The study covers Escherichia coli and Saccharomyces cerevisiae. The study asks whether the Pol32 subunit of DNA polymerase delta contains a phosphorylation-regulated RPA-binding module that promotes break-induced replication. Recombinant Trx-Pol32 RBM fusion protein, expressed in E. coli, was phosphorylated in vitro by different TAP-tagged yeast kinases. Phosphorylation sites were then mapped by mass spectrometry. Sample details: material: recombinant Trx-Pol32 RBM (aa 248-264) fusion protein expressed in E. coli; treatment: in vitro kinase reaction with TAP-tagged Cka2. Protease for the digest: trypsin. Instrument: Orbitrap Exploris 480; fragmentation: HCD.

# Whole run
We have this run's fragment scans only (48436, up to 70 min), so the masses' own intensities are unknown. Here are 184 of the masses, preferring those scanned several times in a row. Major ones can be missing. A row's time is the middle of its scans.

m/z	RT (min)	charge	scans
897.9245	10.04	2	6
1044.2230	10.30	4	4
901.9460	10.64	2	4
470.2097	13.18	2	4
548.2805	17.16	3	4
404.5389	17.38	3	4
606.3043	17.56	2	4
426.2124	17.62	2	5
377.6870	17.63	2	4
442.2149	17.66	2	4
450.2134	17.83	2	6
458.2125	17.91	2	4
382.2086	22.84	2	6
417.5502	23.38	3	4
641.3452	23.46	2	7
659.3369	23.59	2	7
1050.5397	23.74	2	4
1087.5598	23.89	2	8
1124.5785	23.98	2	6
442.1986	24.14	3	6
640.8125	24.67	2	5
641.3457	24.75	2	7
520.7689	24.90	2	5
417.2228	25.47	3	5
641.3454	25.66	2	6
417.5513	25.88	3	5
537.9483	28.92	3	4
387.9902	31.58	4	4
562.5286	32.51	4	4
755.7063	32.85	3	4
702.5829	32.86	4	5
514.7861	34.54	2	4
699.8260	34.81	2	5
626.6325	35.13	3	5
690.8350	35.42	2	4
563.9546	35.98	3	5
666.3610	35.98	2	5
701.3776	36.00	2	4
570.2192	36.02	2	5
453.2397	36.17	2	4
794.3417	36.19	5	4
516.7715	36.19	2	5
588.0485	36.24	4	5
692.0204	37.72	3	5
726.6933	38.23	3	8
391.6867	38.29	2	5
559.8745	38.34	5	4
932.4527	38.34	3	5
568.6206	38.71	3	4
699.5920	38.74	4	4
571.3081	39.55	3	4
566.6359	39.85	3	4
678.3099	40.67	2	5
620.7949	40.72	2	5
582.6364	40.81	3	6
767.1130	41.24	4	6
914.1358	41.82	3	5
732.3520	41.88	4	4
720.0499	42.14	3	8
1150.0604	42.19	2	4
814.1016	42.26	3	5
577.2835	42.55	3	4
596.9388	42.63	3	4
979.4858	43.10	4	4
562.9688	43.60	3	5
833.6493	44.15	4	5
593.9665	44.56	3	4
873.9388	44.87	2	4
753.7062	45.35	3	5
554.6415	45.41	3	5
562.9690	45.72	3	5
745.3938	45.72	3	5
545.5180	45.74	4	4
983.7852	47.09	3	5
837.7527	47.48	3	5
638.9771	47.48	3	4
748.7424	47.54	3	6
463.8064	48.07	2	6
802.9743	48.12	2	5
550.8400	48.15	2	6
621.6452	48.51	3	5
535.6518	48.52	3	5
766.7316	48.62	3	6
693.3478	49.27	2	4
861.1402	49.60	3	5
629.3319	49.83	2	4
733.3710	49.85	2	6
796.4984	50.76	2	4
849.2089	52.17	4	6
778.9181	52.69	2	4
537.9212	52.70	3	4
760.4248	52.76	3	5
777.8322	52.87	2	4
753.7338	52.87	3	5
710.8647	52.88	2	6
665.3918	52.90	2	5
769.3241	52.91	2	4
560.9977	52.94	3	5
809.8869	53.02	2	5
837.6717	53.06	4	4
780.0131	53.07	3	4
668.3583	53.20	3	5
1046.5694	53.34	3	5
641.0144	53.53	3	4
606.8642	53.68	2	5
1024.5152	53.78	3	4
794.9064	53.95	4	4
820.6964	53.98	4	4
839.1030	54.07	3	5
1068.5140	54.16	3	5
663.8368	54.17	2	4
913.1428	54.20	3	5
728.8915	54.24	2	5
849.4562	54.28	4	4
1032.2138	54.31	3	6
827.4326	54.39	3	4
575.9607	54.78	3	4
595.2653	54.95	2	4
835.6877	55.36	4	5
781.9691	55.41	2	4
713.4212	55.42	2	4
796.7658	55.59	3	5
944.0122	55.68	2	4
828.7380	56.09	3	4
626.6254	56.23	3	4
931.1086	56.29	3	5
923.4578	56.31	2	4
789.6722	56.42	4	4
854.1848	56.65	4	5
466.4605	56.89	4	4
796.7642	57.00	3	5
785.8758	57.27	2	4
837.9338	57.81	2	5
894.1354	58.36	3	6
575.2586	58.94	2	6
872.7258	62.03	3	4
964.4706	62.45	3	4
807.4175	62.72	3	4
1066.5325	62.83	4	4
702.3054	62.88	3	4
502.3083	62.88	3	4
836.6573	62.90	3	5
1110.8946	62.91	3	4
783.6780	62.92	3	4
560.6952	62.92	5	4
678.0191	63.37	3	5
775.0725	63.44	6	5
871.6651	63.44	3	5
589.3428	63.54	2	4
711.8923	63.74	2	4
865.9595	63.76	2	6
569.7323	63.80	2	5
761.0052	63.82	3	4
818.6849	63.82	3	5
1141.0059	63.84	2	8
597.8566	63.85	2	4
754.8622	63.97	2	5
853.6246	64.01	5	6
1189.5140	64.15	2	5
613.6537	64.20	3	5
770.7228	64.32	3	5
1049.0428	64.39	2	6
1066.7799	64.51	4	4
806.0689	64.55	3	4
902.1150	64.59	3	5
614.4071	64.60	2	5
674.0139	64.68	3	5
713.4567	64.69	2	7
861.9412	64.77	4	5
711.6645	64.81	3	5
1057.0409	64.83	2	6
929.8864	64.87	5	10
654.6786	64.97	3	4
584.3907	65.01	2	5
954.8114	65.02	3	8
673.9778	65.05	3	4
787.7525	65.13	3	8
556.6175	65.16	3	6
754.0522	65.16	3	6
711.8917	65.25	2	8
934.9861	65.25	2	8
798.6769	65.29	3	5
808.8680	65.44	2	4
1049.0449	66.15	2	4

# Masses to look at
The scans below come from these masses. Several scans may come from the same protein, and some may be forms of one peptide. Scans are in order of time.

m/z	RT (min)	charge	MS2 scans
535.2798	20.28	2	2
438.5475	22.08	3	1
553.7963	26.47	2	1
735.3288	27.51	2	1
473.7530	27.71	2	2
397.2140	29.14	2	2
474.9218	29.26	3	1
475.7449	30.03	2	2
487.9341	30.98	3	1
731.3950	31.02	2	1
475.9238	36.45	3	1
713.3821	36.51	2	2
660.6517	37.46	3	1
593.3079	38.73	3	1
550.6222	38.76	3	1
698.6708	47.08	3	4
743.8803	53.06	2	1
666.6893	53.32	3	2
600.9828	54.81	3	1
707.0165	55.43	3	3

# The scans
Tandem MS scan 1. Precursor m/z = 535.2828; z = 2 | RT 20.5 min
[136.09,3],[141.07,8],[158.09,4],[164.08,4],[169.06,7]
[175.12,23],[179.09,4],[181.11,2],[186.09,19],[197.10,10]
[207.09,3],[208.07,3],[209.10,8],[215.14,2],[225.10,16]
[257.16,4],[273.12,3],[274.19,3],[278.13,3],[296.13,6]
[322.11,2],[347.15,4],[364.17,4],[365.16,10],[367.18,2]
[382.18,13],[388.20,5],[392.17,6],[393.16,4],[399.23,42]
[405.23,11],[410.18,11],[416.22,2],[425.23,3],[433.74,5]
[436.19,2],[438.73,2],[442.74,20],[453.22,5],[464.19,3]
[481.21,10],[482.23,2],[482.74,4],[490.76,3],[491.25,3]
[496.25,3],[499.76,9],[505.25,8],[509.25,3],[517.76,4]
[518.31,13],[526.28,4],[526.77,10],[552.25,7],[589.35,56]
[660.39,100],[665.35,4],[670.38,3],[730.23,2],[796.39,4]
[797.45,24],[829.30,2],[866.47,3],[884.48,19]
Proposed peptides:
  ANSHAAIMVR: near certain
Protein: Phosphoenolpyruvate-dependent phosphotransferase system (ptsP, P37177)
Marked peaks:
- 158.09: a2
- 169.06: b2-NH3
- 175.12: y1
- 181.11: int. HA-CO
- 186.09: b2
- 197.10: int. SH-CO
- 207.09: int. SH-H2O
- 209.10: int. HA
- 225.10: int. SH
- 257.16: y2-NH3
- 273.12: b3
- 274.19: y2
- 278.13: int. SHA-H2O
- 296.13: int. SHA
- 382.18: a4
- 388.20: y3-NH3
- 392.17: b4-H2O
- 399.23: y7^2
- 405.23: y3
- 410.18: b4
- 433.74: y8-H2O^2
- 442.74: y8^2
- 453.22: a5
- 464.19: b5-NH3
- 481.21: b5
- 490.76: y9-H2O^2
- 491.25: y9-NH3^2
- 499.76: y9^2
- 518.31: y4
- 526.28: precursor-H2O^2
- 526.77: precursor-NH3^2
- 552.25: b6
- 589.35: y5
- 660.39: y6
- 797.45: y7
- 866.47: y8-H2O
- 884.48: y8

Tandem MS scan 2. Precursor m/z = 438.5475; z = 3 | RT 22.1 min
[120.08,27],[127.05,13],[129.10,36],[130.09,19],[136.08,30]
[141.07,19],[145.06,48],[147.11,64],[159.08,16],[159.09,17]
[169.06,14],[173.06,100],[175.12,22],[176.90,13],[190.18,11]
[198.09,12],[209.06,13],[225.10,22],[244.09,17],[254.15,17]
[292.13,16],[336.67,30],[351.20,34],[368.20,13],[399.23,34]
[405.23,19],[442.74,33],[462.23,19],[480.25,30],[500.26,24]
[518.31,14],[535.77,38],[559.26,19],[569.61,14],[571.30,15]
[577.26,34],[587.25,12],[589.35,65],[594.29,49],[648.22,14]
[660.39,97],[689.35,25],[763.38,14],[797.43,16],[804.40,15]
Compared with scan 1, this peptide measures about 244.07 Da heavier. The peaks in common include scan 1's y1, y3, y4, y5, y6, y7, y7^2 and y8^2.
Proposed peptides:
  DGAAN[Deamidated]SHAAIMVR: near certain
Protein: Phosphoenolpyruvate-dependent phosphotransferase system (ptsP, P37177)
Marked peaks:
- 145.06: a2
- 173.06: b2
- 175.12: y1
- 225.10: int. SH
- 244.09: b3
- 399.23: y7^2
- 405.23: y3
- 442.74: y8^2
- 500.26: y9^2
- 518.31: y4
- 535.77: y10^2
- 571.30: y11^2
- 589.35: y5
- 660.39: y6
- 797.43: y7

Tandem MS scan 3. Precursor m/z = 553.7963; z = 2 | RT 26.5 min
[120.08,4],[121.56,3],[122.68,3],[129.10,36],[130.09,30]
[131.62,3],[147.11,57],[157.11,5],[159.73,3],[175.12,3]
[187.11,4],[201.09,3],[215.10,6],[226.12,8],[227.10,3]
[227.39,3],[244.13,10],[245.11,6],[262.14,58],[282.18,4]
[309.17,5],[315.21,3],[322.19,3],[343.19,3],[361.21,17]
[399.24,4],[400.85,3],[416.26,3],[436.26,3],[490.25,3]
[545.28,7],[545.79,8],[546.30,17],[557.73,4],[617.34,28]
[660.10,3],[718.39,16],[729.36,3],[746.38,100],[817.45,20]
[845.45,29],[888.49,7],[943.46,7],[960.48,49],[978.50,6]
Proposed peptides:
  RELFAEVDK: near certain
Protein: Phosphoenolpyruvate-dependent phosphotransferase system (ptsP, P37177)
Marked peaks:
- 120.08: immonium F
- 129.10: y1-H2O
- 130.09: y1-NH3
- 147.11: y1
- 187.11: int. VD-CO
- 201.09: int. AE
- 215.10: int. VD
- 244.13: y2-H2O
- 245.11: y2-NH3
- 262.14: y2
- 309.17: b5^2
- 343.19: y3-H2O
- 361.21: y3
- 399.24: b3
- 490.25: y4
- 545.28: precursor-NH3^2
- 545.79: precursor-NH3^2 M+1
- 546.30: b4
- 617.34: b5
- 718.39: a6
- 729.36: b6-NH3
- 746.38: b6
- 817.45: a7
- 845.45: b7
- 943.46: b8-NH3
- 960.48: b8

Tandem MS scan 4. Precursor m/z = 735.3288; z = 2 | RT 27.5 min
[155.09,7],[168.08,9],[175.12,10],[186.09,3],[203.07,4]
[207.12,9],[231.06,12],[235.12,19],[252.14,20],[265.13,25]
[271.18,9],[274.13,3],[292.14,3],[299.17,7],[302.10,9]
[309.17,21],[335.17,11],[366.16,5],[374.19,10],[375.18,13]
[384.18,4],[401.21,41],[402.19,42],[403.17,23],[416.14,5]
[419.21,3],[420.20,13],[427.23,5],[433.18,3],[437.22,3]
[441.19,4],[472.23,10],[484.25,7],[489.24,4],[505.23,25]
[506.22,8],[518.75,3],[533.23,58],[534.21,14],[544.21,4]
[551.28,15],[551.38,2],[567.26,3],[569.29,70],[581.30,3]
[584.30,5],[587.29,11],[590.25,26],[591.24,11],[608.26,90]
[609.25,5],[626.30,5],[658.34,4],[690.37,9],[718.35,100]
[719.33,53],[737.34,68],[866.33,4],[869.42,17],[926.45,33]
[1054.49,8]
Proposed peptides:
  DDANQGPNAWPER: very likely
Protein: Phosphoenolpyruvate-dependent phosphotransferase system (ptsP, P37177)
Marked peaks:
- 175.12: y1
- 203.07: a2
- 231.06: b2
- 302.10: b3
- 384.18: y3-NH3
- 401.21: y3
- 416.14: b4
- 518.75: y9-H2O^2
- 569.29: y4-H2O
- 587.29: y4
- 658.34: y5
- 866.33: b9-NH3
- 869.42: y7
- 926.45: y8

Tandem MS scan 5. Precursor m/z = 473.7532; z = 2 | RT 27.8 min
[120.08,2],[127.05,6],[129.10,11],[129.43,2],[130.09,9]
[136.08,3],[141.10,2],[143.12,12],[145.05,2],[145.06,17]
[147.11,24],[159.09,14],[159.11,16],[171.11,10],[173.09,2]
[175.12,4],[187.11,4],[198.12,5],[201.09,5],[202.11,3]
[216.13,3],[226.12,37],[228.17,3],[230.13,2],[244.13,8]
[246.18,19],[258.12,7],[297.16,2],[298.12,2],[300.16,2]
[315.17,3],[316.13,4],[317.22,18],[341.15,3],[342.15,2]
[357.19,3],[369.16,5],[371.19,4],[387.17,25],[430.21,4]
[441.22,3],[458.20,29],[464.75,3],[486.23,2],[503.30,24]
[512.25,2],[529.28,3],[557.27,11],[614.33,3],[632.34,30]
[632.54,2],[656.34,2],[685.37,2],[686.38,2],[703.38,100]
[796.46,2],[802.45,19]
Proposed peptides:
  GSVAEWAVK: near certain
Protein: Phosphoenolpyruvate-dependent phosphotransferase system (ptsP, P37177)
Marked peaks:
- 127.05: b2-H2O
- 129.10: y1-H2O
- 130.09: y1-NH3
- 143.12: int. VA-CO
- 145.06: b2
- 147.11: y1
- 159.09: immonium W
- 159.11: int. SV-CO
- 171.11: int. VA
- 173.09: int. AE-CO
- 187.11: int. SV
- 201.09: int. AE
- 216.13: a3
- 226.12: b3-H2O
- 228.17: y2-H2O
- 230.13: int. WA-CO
- 244.13: b3
- 246.18: y2
- 258.12: int. WA
- 297.16: b4-H2O
- 298.12: int. EW-H2O
- 300.16: int. VAE
- 315.17: b4
- 316.13: int. EW
- 317.22: y3
- 357.19: int. WAV
- 369.16: int. AEW-H2O
- 387.17: int. AEW
- 458.20: int. AEWA
- 486.23: int. VAEW
- 503.30: y4
- 614.33: y5-H2O
- 632.34: y5
- 685.37: y6-H2O
- 703.38: y6
- 802.45: y7

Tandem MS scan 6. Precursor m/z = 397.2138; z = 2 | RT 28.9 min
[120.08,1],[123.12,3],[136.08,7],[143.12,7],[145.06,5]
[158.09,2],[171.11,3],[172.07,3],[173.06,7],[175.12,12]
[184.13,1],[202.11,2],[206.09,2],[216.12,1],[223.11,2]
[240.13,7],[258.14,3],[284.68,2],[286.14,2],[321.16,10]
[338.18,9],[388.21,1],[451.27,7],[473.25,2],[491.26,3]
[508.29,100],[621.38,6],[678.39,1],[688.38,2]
Proposed peptides:
  DGIGLYR: near certain
Protein: Phosphoenolpyruvate-dependent phosphotransferase system (ptsP, P37177)
Marked peaks:
- 136.08: immonium Y
- 143.12: int. GI-CO
- 145.06: a2
- 158.09: y1-NH3
- 171.11: int. GI
- 173.06: b2
- 175.12: y1
- 258.14: a3
- 286.14: b3
- 321.16: y2-NH3
- 338.18: y2
- 388.21: precursor-H2O^2
- 451.27: y3
- 491.26: y4-NH3
- 508.29: y4
- 621.38: y5
- 678.39: y6

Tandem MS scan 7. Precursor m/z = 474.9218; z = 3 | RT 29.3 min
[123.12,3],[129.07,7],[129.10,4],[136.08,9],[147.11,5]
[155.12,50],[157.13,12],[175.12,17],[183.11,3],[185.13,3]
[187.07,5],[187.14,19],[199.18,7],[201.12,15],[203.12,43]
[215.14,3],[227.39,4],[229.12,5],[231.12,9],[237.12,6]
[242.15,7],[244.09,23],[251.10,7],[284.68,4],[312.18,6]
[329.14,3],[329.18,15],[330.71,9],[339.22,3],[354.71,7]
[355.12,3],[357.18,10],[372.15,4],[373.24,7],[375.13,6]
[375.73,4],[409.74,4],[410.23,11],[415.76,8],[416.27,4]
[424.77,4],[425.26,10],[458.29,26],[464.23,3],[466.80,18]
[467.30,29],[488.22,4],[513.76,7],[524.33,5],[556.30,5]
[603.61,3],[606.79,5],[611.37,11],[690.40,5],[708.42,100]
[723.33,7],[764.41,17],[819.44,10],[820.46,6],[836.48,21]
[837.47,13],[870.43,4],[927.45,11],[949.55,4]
Proposed peptides:
  VMGADIQPSVLHR: near certain
Protein: Phosphoenolpyruvate-dependent phosphotransferase system (ptsP, P37177)
Marked peaks:
- 175.12: y1
- 203.12: a2
- 231.12: b2
- 244.09: int. GAD
- 312.18: y2
- 354.71: y6^2
- 357.18: int. DIQ
- 375.13: int. MGAD
- 409.74: y7-H2O^2
- 410.23: y7-NH3^2
- 425.26: y3
- 524.33: y4
- 611.37: y5
- 708.42: y6
- 819.44: y7-NH3
- 836.48: y7
- 949.55: y8

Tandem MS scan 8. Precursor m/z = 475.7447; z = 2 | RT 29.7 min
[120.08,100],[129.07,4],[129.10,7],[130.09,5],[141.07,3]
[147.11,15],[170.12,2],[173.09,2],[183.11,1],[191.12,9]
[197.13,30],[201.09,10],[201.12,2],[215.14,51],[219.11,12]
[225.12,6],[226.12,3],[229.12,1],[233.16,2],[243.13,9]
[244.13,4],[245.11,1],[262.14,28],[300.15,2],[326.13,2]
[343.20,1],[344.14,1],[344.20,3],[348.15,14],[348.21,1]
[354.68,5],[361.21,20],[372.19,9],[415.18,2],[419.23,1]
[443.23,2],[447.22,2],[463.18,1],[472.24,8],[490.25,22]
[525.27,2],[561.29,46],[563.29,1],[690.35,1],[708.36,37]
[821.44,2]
Against scan 3, this peptide measures about 156.10 Da lighter. Shared peaks include that scan's y1, y2, y3 and y4. Moved by the same mass: that scan's b3 to 243.13 (b2 here).
Proposed peptides:
  ELFAEVDK: near certain
Protein: Phosphoenolpyruvate-dependent phosphotransferase system (ptsP, P37177)
Marked peaks:
- 120.08: immonium F
- 129.10: y1-H2O
- 130.09: y1-NH3
- 147.11: y1
- 173.09: int. AE-CO
- 191.12: int. FA-CO
- 201.09: int. AE
- 201.12: int. EV-CO
- 215.14: a2
- 219.11: int. FA
- 225.12: b2-H2O
- 229.12: int. EV
- 243.13: b2
- 244.13: y2-H2O
- 245.11: y2-NH3
- 262.14: y2
- 300.15: int. AEV
- 326.13: int. EVD-H2O
- 343.20: y3-H2O
- 344.14: int. EVD
- 348.15: int. FAE
- 354.68: y6^2
- 361.21: y3
- 372.19: b3-H2O
- 415.18: int. AEVD
- 443.23: b4-H2O
- 447.22: int. FAEV
- 472.24: y4-H2O
- 490.25: y4
- 561.29: y5
- 690.35: y6-H2O
- 708.36: y6
- 821.44: y7

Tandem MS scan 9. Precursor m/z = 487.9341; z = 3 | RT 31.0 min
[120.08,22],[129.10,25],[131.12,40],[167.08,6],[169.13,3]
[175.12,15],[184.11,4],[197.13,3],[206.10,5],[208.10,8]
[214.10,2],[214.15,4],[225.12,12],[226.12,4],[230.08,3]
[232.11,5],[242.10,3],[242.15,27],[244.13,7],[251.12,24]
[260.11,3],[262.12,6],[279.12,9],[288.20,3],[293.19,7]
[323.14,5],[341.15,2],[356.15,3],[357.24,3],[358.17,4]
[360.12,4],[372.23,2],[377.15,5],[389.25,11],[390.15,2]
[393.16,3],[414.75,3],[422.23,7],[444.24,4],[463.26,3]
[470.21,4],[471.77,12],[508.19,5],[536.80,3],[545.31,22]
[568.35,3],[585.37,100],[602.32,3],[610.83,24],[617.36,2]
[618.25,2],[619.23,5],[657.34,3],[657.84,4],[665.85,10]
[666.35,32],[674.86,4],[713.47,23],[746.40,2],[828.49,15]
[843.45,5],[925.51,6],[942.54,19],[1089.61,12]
Proposed peptides:
  LQMFNDKPVTLR: near certain
Protein: Phosphoenolpyruvate-dependent phosphotransferase system (ptsP, P37177)
Marked peaks:
- 120.08: immonium F
- 169.13: int. PV-CO
- 175.12: y1
- 197.13: int. PV
- 214.15: a2
- 225.12: b2-NH3
- 230.08: int. ND
- 232.11: int. QM-CO
- 242.15: b2
- 244.13: int. DK
- 251.12: int. MF-CO
- 260.11: int. QM
- 262.12: int. FN
- 279.12: int. MF
- 288.20: y2
- 293.19: y5^2
- 357.24: y6^2
- 358.17: int. NDK
- 372.23: y3-NH3
- 377.15: int. FND
- 389.25: y3
- 393.16: int. MFN
- 414.75: y7^2
- 463.26: y8-NH3^2
- 471.77: y8^2
- 508.19: int. MFND
- 536.80: y9-NH3^2
- 545.31: y9^2
- 568.35: y5-NH3
- 585.37: y5
- 610.83: y10^2
- 665.85: y11-H2O^2
- 666.35: y11-NH3^2
- 674.86: y11^2
- 713.47: y6
- 828.49: y7
- 925.51: y8-NH3
- 942.54: y8
- 1089.61: y9

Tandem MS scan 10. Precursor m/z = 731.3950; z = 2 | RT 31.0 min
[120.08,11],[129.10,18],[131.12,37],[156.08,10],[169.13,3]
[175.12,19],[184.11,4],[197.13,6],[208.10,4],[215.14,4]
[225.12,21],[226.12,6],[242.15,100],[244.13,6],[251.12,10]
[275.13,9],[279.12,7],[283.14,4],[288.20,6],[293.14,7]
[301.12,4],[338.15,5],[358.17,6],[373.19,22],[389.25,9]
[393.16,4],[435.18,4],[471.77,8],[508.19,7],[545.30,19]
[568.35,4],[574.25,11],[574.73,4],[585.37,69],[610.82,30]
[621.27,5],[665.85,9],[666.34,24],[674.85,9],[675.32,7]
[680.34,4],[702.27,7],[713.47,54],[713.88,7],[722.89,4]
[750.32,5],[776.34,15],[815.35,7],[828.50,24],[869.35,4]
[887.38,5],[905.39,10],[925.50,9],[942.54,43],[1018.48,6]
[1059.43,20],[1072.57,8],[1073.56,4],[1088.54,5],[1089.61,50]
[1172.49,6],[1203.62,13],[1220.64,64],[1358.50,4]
Same neutral mass as scan 9, at another charge and at about the same time. Shared peaks include scan 9's y6, y7, y8, y8^2, y9, y9^2, y10^2 and y11^2.
Proposed peptides:
  LQMFNDKPVTLR: near certain
Protein: Phosphoenolpyruvate-dependent phosphotransferase system (ptsP, P37177)
Marked peaks:
- 120.08: immonium F
- 169.13: int. PV-CO
- 175.12: y1
- 197.13: int. PV
- 215.14: int. TL
- 225.12: b2-NH3
- 242.15: b2
- 244.13: int. DK
- 251.12: int. MF-CO
- 279.12: int. MF
- 288.20: y2
- 373.19: b3
- 389.25: y3
- 393.16: int. MFN
- 471.77: y8^2
- 508.19: int. MFND
- 545.30: y9^2
- 568.35: y5-NH3
- 585.37: y5
- 610.82: y10^2
- 665.85: y11-H2O^2
- 666.34: y11-NH3^2
- 674.85: y11^2
- 713.47: y6
- 722.89: precursor-NH3^2
- 828.50: y7
- 925.50: y8-NH3
- 942.54: y8
- 1072.57: y9-NH3
- 1073.56: b9
- 1089.61: y9
- 1203.62: y10-NH3
- 1220.64: y10

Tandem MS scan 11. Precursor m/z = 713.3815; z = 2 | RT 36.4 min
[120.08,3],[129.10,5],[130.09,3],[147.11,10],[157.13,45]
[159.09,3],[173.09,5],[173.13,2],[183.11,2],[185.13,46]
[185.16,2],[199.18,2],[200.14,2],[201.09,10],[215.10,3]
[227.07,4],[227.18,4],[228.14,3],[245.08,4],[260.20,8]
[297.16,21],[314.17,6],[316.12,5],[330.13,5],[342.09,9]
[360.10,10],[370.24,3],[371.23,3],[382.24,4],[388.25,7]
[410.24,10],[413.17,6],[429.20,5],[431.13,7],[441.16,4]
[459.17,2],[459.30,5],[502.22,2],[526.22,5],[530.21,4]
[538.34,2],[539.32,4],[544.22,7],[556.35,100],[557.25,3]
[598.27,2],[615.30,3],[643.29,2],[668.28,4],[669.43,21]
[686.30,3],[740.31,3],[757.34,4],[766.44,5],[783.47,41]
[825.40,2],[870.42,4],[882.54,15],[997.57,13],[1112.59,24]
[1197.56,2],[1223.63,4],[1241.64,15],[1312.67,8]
Proposed peptides:
  LAEDDVNLPAQLK: near certain
Protein: Phosphoenolpyruvate-dependent phosphotransferase system (ptsP, P37177)
Marked peaks:
- 129.10: y1-H2O
- 130.09: y1-NH3
- 147.11: y1
- 157.13: a2
- 173.09: int. AE-CO
- 185.13: b2
- 200.14: int. NL-CO
- 201.09: int. AE
- 215.10: int. DV
- 227.07: int. ED-H2O
- 228.14: int. NL
- 245.08: int. ED
- 260.20: y2
- 297.16: int. PAQ
- 314.17: b3
- 316.12: int. AED
- 342.09: int. EDD-H2O
- 360.10: int. EDD
- 370.24: y3-H2O
- 371.23: y3-NH3
- 388.25: y3
- 410.24: int. LPAQ
- 429.20: b4
- 459.17: int. EDDV
- 459.30: y4
- 526.22: b5-H2O
- 539.32: y5-NH3
- 544.22: b5
- 556.35: y5
- 615.30: a6
- 643.29: b6
- 669.43: y6
- 740.31: b7-NH3
- 757.34: b7
- 766.44: y7-NH3
- 783.47: y7
- 870.42: b8
- 882.54: y8
- 997.57: y9
- 1112.59: y10
- 1223.63: y11-H2O
- 1241.64: y11
- 1312.67: y12

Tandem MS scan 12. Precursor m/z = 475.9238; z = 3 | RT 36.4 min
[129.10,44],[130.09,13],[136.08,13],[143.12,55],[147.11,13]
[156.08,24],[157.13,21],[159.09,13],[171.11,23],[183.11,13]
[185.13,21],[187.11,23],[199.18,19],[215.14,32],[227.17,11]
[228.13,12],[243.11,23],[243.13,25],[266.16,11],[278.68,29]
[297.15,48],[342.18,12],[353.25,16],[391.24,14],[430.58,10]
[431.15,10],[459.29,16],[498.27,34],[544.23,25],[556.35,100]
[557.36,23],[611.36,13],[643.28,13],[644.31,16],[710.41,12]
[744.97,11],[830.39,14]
Same neutral mass as scan 11, in a different charge state and at about the same time. The peaks in common include that scan's b2, b5, b6, y1, y4 and y5.
Proposed peptides:
  LAEDDVNLPAQLK: near certain
Protein: Phosphoenolpyruvate-dependent phosphotransferase system (ptsP, P37177)
Marked peaks:
- 129.10: y1-H2O
- 130.09: y1-NH3
- 147.11: y1
- 157.13: a2
- 185.13: b2
- 278.68: y5^2
- 297.15: int. PAQ
- 431.15: int. AEDD
- 459.29: y4
- 544.23: b5
- 556.35: y5
- 643.28: b6

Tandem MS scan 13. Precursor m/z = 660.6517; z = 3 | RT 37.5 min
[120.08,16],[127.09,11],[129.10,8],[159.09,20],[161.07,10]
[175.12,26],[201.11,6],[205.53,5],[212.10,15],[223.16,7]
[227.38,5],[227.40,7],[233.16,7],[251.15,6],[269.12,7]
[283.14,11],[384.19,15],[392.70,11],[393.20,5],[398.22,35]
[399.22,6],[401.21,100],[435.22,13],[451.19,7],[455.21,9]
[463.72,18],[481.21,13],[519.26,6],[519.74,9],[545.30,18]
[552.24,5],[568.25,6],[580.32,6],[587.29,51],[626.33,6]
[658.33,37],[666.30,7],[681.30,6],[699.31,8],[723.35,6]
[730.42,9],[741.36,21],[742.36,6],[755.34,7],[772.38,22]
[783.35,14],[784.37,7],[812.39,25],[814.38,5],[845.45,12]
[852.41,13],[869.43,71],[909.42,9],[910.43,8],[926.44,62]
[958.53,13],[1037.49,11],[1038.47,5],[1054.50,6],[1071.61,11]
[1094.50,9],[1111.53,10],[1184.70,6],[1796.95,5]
Compared with scan 4, the neutral mass is about 510.29 Da heavier. The peaks in common include scan 4's y1, y3, y4, y5 and y7. Moved by the same mass: that scan's b2 to 741.36 (b6 here), b3 to 812.39 (b7 here), b4 to 926.44 (b8 here).
Proposed peptides:
  LFHLDDANQGPNAWPER: near certain
Protein: Phosphoenolpyruvate-dependent phosphotransferase system (ptsP, P37177)
Marked peaks:
- 120.08: immonium F
- 159.09: immonium W
- 175.12: y1
- 201.11: y3^2
- 212.10: int. PN
- 223.16: int. HL-CO
- 233.16: a2
- 251.15: int. HL
- 269.12: int. GPN
- 283.14: int. QGP
- 384.19: y3-NH3
- 398.22: b3
- 401.21: y3
- 435.22: y7^2
- 455.21: b8-NH3^2
- 463.72: b8^2
- 587.29: y4
- 626.33: b5
- 658.33: y5
- 723.35: b6-H2O
- 741.36: b6
- 755.34: y6-NH3
- 772.38: y6
- 783.35: y14-NH3^2
- 812.39: b7
- 852.41: y7-NH3
- 869.43: y7
- 909.42: b8-NH3
- 926.44: b8
- 1037.49: b9-NH3
- 1054.50: b9
- 1094.50: b10-NH3
- 1111.53: b10

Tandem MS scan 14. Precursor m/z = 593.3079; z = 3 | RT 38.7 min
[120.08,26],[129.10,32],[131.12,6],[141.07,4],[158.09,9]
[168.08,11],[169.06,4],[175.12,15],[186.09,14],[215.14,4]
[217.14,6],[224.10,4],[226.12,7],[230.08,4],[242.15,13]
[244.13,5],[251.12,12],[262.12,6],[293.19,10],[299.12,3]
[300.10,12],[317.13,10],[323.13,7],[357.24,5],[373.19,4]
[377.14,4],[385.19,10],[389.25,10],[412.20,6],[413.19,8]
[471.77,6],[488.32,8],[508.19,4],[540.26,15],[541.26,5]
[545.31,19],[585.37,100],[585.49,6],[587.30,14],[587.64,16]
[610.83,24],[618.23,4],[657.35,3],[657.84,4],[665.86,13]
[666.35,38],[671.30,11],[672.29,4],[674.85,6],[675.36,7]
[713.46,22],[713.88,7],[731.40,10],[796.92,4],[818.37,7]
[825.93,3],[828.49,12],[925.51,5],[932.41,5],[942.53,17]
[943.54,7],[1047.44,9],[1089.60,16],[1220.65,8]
Against scan 9, the neutral mass is about 316.12 Da heavier. Shared peaks include scan 9's y6^2, y7, y8, y8^2, y9, y9^2, y10^2 and y11^2.
Proposed peptides:
  QGMLQMFNDKPVTLR: near certain
Protein: Phosphoenolpyruvate-dependent phosphotransferase system (ptsP, P37177)
Marked peaks:
- 120.08: immonium F
- 158.09: a2
- 168.08: b2-H2O
- 169.06: b2-NH3
- 175.12: y1
- 186.09: b2
- 215.14: int. TL
- 230.08: int. ND
- 242.15: int. LQ
- 244.13: int. DK
- 262.12: int. FN
- 293.19: y5^2
- 299.12: b3-H2O
- 300.10: b3-NH3
- 317.13: b3
- 357.24: y6^2
- 373.19: int. MLQ
- 377.14: int. FND
- 389.25: y3
- 412.20: b4-H2O
- 413.19: b4-NH3
- 471.77: y8^2
- 488.32: y4
- 508.19: int. MFND
- 540.26: b5-H2O
- 545.31: y9^2
- 585.37: y5
- 587.30: precursor-H2O^3
- 587.64: precursor-NH3^3
- 610.83: y10^2
- 665.86: y11-H2O^2
- 666.35: y11-NH3^2
- 671.30: b6-H2O
- 672.29: b6-NH3
- 674.85: y11^2
- 675.36: y11^2 M+1
- 713.46: y6
- 731.40: y12^2
- 796.92: y13^2
- 818.37: b7-H2O
- 828.49: y7
- 925.51: y8-NH3
- 932.41: b8-H2O
- 942.53: y8
- 1047.44: b9-H2O
- 1089.60: y9
- 1220.65: y10

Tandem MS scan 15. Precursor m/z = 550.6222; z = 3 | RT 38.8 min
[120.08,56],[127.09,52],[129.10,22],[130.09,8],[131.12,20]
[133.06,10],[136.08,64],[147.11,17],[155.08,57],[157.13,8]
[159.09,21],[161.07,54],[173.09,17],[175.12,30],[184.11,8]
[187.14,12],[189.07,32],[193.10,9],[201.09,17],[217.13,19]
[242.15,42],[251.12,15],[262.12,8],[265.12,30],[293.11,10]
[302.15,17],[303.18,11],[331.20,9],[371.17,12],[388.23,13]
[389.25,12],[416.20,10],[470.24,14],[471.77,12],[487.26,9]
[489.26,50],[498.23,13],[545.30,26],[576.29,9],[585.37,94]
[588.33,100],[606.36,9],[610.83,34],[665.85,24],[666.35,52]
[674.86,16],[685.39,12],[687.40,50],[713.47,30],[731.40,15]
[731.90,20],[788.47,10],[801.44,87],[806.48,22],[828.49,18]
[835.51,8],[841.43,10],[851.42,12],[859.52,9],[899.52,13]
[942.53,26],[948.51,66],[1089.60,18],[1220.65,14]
Relative to scan 14, the neutral mass is about 128.06 Da lighter. The peaks in common include scan 14's y8, y8^2, y9, y9^2, y10, y10^2, y11^2 and y12^2. Moved by the same mass: scan 14's b3 to 189.07 (b2 here).
Proposed peptides:
  GMLQMFNDKPVTLR: near certain
Protein: Phosphoenolpyruvate-dependent phosphotransferase system (ptsP, P37177)
Marked peaks:
- 120.08: immonium F
- 161.07: a2
- 175.12: y1
- 189.07: b2
- 302.15: b3
- 389.25: y3
- 471.77: y8^2
- 545.30: y9^2
- 585.37: y5
- 610.83: y10^2
- 665.85: y11-H2O^2
- 666.35: y11-NH3^2
- 674.86: y11^2
- 713.47: y6
- 731.40: y12^2
- 731.90: y12^2 M+1
- 828.49: y7
- 942.53: y8
- 1089.60: y9
- 1220.65: y10

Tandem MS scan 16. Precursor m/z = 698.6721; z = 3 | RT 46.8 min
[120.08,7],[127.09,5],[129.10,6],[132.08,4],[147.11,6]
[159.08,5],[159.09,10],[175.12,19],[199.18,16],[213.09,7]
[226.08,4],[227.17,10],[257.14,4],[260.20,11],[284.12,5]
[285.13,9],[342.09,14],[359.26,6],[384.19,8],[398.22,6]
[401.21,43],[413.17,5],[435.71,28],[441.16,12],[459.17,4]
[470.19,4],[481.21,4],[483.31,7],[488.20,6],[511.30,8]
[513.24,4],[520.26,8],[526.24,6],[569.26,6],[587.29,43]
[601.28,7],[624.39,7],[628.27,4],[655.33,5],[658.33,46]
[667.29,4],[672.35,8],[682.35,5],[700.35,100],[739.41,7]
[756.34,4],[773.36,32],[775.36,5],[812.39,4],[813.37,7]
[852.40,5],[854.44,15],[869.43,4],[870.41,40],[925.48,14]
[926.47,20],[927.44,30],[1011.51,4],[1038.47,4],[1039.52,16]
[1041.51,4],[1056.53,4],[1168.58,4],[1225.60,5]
Relative to scan 13, this peptide measures about 114.06 Da heavier. Shared peaks include that scan's y1, y3, y4 and y5.
Proposed peptides:
  LLFHLDDANQGPN[Deamidated]AWPER: near certain
Protein: Phosphoenolpyruvate-dependent phosphotransferase system (ptsP, P37177)
Marked peaks:
- 120.08: immonium F
- 159.09: immonium W
- 175.12: y1
- 199.18: a2
- 213.09: int. PN[Deamidated]
- 227.17: b2
- 257.14: int. FH-CO
- 284.12: int. PN[Deamidated]A
- 285.13: int. FH
- 384.19: y3-NH3
- 398.22: int. LFH
- 401.21: y3
- 435.71: y7^2
- 481.21: int. HLDD
- 483.31: a4
- 511.30: b4
- 520.26: b9^2
- 587.29: y4
- 624.39: b5
- 658.33: y5
- 739.41: b6
- 756.34: y6-NH3
- 773.36: y6
- 852.40: y7-H2O
- 854.44: b7
- 870.41: y7
- 925.48: b8
- 927.44: y8
- 1038.47: y9-NH3
- 1039.52: b9

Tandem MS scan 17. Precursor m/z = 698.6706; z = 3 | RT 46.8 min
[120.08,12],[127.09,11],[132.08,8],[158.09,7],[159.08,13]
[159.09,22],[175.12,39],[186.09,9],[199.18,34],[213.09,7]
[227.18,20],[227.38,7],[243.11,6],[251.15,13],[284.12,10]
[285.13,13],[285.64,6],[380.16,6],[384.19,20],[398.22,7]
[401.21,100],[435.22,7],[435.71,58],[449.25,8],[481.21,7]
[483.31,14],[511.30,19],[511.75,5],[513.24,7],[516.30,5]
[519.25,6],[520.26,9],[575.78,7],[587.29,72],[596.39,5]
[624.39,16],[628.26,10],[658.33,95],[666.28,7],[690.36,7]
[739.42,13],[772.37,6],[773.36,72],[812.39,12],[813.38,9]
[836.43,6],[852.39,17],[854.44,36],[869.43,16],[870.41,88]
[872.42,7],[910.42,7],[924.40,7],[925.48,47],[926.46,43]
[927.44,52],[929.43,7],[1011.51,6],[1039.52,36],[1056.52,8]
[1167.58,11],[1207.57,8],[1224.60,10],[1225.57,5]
The same precursor as scan 16 and at about the same time. Shared peaks include that scan's y1, y3, y4, y5, y6, y7, y7^2 and y8.
Proposed peptides:
  LLFHLDDANQGPN[Deamidated]AWPER: near certain
Protein: Phosphoenolpyruvate-dependent phosphotransferase system (ptsP, P37177)
Marked peaks:
- 120.08: immonium F
- 158.09: y1-NH3
- 159.09: immonium W
- 175.12: y1
- 186.09: int. AN
- 199.18: a2
- 213.09: int. PN[Deamidated]
- 227.18: b2
- 243.11: int. NQ
- 251.15: int. HL
- 284.12: int. PN[Deamidated]A
- 285.13: int. FH
- 285.64: y4-NH3^2
- 384.19: y3-NH3
- 398.22: int. LFH
- 401.21: y3
- 435.71: y7^2
- 483.31: a4
- 511.30: b4
- 511.75: b9-NH3^2
- 513.24: int. FHLD
- 519.25: y9-H2O^2
- 520.26: b9^2
- 575.78: b10-NH3^2
- 587.29: y4
- 596.39: a5
- 624.39: b5
- 658.33: y5
- 739.42: b6
- 773.36: y6
- 836.43: b7-H2O
- 852.39: y7-H2O
- 854.44: b7
- 870.41: y7
- 910.42: y8-NH3
- 925.48: b8
- 927.44: y8
- 1039.52: b9
- 1167.58: b10
- 1207.57: b11-NH3
- 1224.60: b11

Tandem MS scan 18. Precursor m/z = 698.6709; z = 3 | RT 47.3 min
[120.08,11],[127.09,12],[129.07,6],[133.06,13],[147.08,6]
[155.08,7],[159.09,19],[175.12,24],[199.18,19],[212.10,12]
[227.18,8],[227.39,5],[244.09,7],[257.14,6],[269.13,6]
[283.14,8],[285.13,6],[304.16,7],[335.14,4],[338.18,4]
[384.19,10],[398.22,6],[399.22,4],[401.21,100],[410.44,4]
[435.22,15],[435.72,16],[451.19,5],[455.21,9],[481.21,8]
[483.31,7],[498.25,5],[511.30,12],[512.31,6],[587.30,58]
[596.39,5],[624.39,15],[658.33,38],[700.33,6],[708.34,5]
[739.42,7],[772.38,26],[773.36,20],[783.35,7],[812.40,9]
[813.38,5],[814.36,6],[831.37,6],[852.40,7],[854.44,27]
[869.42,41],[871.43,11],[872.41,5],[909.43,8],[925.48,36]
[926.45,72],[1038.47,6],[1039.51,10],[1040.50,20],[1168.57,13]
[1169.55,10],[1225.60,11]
Same precursor as scan 17. A modification may sit on another residue here, which would move the fragments between the two sites. Recurring here: scan 17's b5, b6, b7, b8, y1, y3, y4 and y5.
Proposed peptides:
  LLFHLDDAN[Deamidated]QGPNAWPER: near certain
Protein: Phosphoenolpyruvate-dependent phosphotransferase system (ptsP, P37177)
Marked peaks:
- 120.08: immonium F
- 127.09: int. GP-CO
- 155.08: int. GP
- 159.09: immonium W
- 175.12: y1
- 199.18: a2
- 212.10: int. PN
- 227.18: b2
- 244.09: int. N[Deamidated]Q
- 257.14: int. FH-CO
- 269.13: int. GPN
- 283.14: int. QGP
- 285.13: int. FH
- 304.16: y2
- 384.19: y3-NH3
- 401.21: y3
- 435.22: y7^2
- 455.21: y8-NH3^2
- 483.31: a4
- 511.30: b4
- 587.30: y4
- 624.39: b5
- 658.33: y5
- 739.42: b6
- 772.38: y6
- 783.35: y14-H2O^2
- 852.40: y7-NH3
- 854.44: b7
- 869.42: y7
- 909.43: y8-NH3
- 925.48: b8
- 926.45: y8
- 1040.50: b9
- 1168.57: b10
- 1169.55: y10
- 1225.60: b11

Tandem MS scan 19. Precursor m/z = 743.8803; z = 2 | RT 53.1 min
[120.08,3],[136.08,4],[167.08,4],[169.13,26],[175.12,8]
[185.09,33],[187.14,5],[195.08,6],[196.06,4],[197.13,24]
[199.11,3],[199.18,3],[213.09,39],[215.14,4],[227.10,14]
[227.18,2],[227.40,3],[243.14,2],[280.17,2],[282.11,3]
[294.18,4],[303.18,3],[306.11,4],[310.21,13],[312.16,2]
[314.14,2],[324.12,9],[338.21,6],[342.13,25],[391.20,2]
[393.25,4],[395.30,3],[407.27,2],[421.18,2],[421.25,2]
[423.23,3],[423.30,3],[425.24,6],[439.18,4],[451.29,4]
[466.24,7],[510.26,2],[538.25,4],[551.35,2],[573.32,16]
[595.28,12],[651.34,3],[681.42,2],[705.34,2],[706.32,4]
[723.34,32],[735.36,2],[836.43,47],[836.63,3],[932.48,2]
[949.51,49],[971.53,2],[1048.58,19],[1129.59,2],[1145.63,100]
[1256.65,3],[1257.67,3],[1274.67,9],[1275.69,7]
Proposed peptides:
  DPEPVLLQEYQR: near certain
Protein: Phosphoenolpyruvate-dependent phosphotransferase system (ptsP, P37177)
Marked peaks:
- 136.08: immonium Y
- 169.13: int. PV-CO
- 175.12: y1
- 185.09: a2
- 195.08: b2-H2O
- 197.13: int. PV
- 199.11: int. PE-CO
- 199.18: int. LL-CO
- 213.09: b2
- 227.10: int. PE
- 227.18: int. LL
- 303.18: y2
- 310.21: int. PVL
- 314.14: a3
- 324.12: b3-H2O
- 342.13: b3
- 421.18: b4-H2O
- 423.23: int. PEPV
- 423.30: int. PVLL
- 439.18: b4
- 466.24: y3
- 510.26: a5
- 538.25: b5
- 551.35: int. PVLLQ
- 573.32: y9^2
- 595.28: y4
- 651.34: b6
- 705.34: y5-H2O
- 706.32: y5-NH3
- 723.34: y5
- 836.43: y6
- 932.48: y7-NH3
- 949.51: y7
- 1048.58: y8
- 1145.63: y9
- 1274.67: y10

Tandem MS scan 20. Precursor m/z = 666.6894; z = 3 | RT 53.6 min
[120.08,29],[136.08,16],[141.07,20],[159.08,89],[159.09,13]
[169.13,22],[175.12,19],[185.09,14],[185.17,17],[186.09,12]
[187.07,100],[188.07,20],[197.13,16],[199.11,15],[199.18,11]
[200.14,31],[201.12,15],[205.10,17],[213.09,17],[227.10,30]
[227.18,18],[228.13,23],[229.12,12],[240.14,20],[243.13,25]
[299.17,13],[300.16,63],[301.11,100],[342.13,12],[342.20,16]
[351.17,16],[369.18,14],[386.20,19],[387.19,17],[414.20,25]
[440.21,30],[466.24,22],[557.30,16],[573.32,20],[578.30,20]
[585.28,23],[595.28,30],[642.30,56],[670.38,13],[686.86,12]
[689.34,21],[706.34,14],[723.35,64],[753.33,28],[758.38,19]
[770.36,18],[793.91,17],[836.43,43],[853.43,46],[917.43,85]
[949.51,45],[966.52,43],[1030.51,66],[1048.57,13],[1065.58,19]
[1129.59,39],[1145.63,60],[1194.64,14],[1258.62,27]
Against scan 19, this peptide measures about 511.30 Da heavier. Recurring here: that scan's y3, y4, y5, y6, y7, y8, y9 and y9^2. Shifted by that mass: scan 19's b3 to 853.43 (b8 here).
Proposed peptides:
  GELLVDPEPVLLQEYQR: near certain
Protein: Phosphoenolpyruvate-dependent phosphotransferase system (ptsP, P37177)
Marked peaks:
- 136.08: immonium Y
- 159.08: a2
- 175.12: y1
- 187.07: b2
- 188.07: b2 M+1
- 300.16: b3
- 342.13: int. DPE
- 466.24: y3
- 573.32: y9^2
- 595.28: y4
- 723.35: y5
- 836.43: y6
- 853.43: b8
- 949.51: y7
- 1048.57: y8
- 1145.63: y9

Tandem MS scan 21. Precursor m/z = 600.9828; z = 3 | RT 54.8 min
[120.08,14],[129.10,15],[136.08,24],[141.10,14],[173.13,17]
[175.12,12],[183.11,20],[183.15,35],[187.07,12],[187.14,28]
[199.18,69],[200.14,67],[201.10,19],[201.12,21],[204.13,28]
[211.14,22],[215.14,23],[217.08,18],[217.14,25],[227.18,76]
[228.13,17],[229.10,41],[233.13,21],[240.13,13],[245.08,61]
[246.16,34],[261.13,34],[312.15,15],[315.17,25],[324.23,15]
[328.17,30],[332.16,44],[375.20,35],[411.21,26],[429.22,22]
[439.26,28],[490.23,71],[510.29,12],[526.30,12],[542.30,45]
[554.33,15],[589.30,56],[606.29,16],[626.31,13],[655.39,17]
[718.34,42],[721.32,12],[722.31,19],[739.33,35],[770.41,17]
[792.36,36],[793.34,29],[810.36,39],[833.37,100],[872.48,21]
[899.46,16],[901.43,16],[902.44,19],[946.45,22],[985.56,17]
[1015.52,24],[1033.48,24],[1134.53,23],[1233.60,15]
Proposed peptides:
  ILLPMVTSLDEVDEAR: near certain
Protein: Phosphoenolpyruvate-dependent phosphotransferase system (ptsP, P37177)
Marked peaks:
- 175.12: y1
- 199.18: a2
- 227.18: b2
- 246.16: y2
- 324.23: int. LLP
- 328.17: int. PMV
- 375.20: y3
- 429.22: int. PMVT
- 490.23: y4
- 589.30: y5
- 718.34: y6
- 833.37: y7
- 946.45: y8
- 1033.48: y9
- 1134.53: y10
- 1233.60: y11

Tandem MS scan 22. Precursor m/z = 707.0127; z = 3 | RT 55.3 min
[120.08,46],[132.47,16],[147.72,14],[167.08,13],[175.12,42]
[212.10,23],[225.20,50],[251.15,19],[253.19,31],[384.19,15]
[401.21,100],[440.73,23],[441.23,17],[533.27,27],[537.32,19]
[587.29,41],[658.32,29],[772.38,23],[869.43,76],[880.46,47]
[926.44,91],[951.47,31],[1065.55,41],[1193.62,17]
Against scan 16, this peptide measures about 25.02 Da heavier. Shared peaks include scan 16's y1, y3, y4 and y5.
Proposed peptides:
  [Delta:H(2)C(2)]-LLFHLDDANQGPNAWPER: very likely
Protein: Phosphoenolpyruvate-dependent phosphotransferase system (ptsP, P37177)
Marked peaks:
- 120.08: immonium F
- 175.12: y1
- 212.10: int. PN
- 225.20: a2
- 251.15: int. HL
- 253.19: b2
- 384.19: y3-NH3
- 401.21: y3
- 440.73: b7^2
- 533.27: b9^2
- 537.32: b4
- 587.29: y4
- 658.32: y5
- 772.38: y6
- 869.43: y7
- 880.46: b7
- 926.44: y8
- 1065.55: b9

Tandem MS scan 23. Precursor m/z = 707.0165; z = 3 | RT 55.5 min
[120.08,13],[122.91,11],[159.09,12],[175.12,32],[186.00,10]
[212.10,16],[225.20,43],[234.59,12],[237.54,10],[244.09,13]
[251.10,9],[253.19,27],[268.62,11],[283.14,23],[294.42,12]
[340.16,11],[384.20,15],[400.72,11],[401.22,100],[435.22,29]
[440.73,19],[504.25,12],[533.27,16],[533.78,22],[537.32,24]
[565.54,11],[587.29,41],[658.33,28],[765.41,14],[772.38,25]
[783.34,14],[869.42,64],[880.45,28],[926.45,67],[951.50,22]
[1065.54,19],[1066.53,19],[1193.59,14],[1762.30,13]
The same precursor as scan 22 and at about the same time. The peaks in common include that scan's b9^2, y1, y3, y4, y5, y6, y7 and y8.
Proposed peptides:
  [Delta:H(2)C(2)]-LLFHLDDANQGPNAWPER: likely
Protein: Phosphoenolpyruvate-dependent phosphotransferase system (ptsP, P37177), if the peptide is right
Marked peaks:
- 120.08: immonium F
- 159.09: immonium W
- 175.12: y1
- 212.10: int. PN
- 225.20: a2
- 253.19: b2
- 283.14: int. QGP
- 340.16: int. GPNA
- 401.22: y3
- 435.22: y7^2
- 440.73: b7^2
- 533.27: b9^2
- 537.32: b4
- 587.29: y4
- 658.33: y5
- 772.38: y6
- 869.42: y7
- 880.45: b7
- 926.45: y8
- 951.50: b8
- 1065.54: b9
- 1193.59: b10

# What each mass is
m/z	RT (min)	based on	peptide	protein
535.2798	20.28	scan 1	ANSHAAIMVR	ptsP
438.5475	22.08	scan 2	DGAAN[Deamidated]SHAAIMVR	ptsP
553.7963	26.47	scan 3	RELFAEVDK	ptsP
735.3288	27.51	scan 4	DDANQGPNAWPER	ptsP
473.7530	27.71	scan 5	GSVAEWAVK	ptsP
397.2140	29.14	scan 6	DGIGLYR	ptsP
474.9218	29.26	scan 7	VMGADIQPSVLHR	ptsP
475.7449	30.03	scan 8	ELFAEVDK	ptsP
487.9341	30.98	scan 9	LQMFNDKPVTLR	ptsP
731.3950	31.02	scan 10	LQMFNDKPVTLR	ptsP
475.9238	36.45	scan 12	LAEDDVNLPAQLK	ptsP
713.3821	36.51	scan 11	LAEDDVNLPAQLK	ptsP
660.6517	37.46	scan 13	LFHLDDANQGPNAWPER	ptsP
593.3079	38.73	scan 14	QGMLQMFNDKPVTLR	ptsP
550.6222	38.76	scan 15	GMLQMFNDKPVTLR	ptsP
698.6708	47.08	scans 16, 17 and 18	LLFHLDDANQGPN[Deamidated]AWPER	ptsP
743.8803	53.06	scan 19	DPEPVLLQEYQR	ptsP
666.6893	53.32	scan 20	GELLVDPEPVLLQEYQR	ptsP
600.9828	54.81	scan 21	ILLPMVTSLDEVDEAR	ptsP
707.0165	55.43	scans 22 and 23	[Delta:H(2)C(2)]-LLFHLDDANQGPNAWPER	ptsP

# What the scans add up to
- Scans 1, 2, 3, 4, 5, 6, 7, 8, 9, 10, 11, 12, 13, 14, 15, 16, 17, 18, 19, 20, 21 and 22: 17 peptides of Phosphoenolpyruvate-dependent phosphotransferase system (ptsP, P37177). These scans cover residues 256-273, 305-322, 350-362, 369-381, 391-407, 418-430, 456-462, 484-498 and 554-569 of its 748 residues. Scan 23 may belong here too.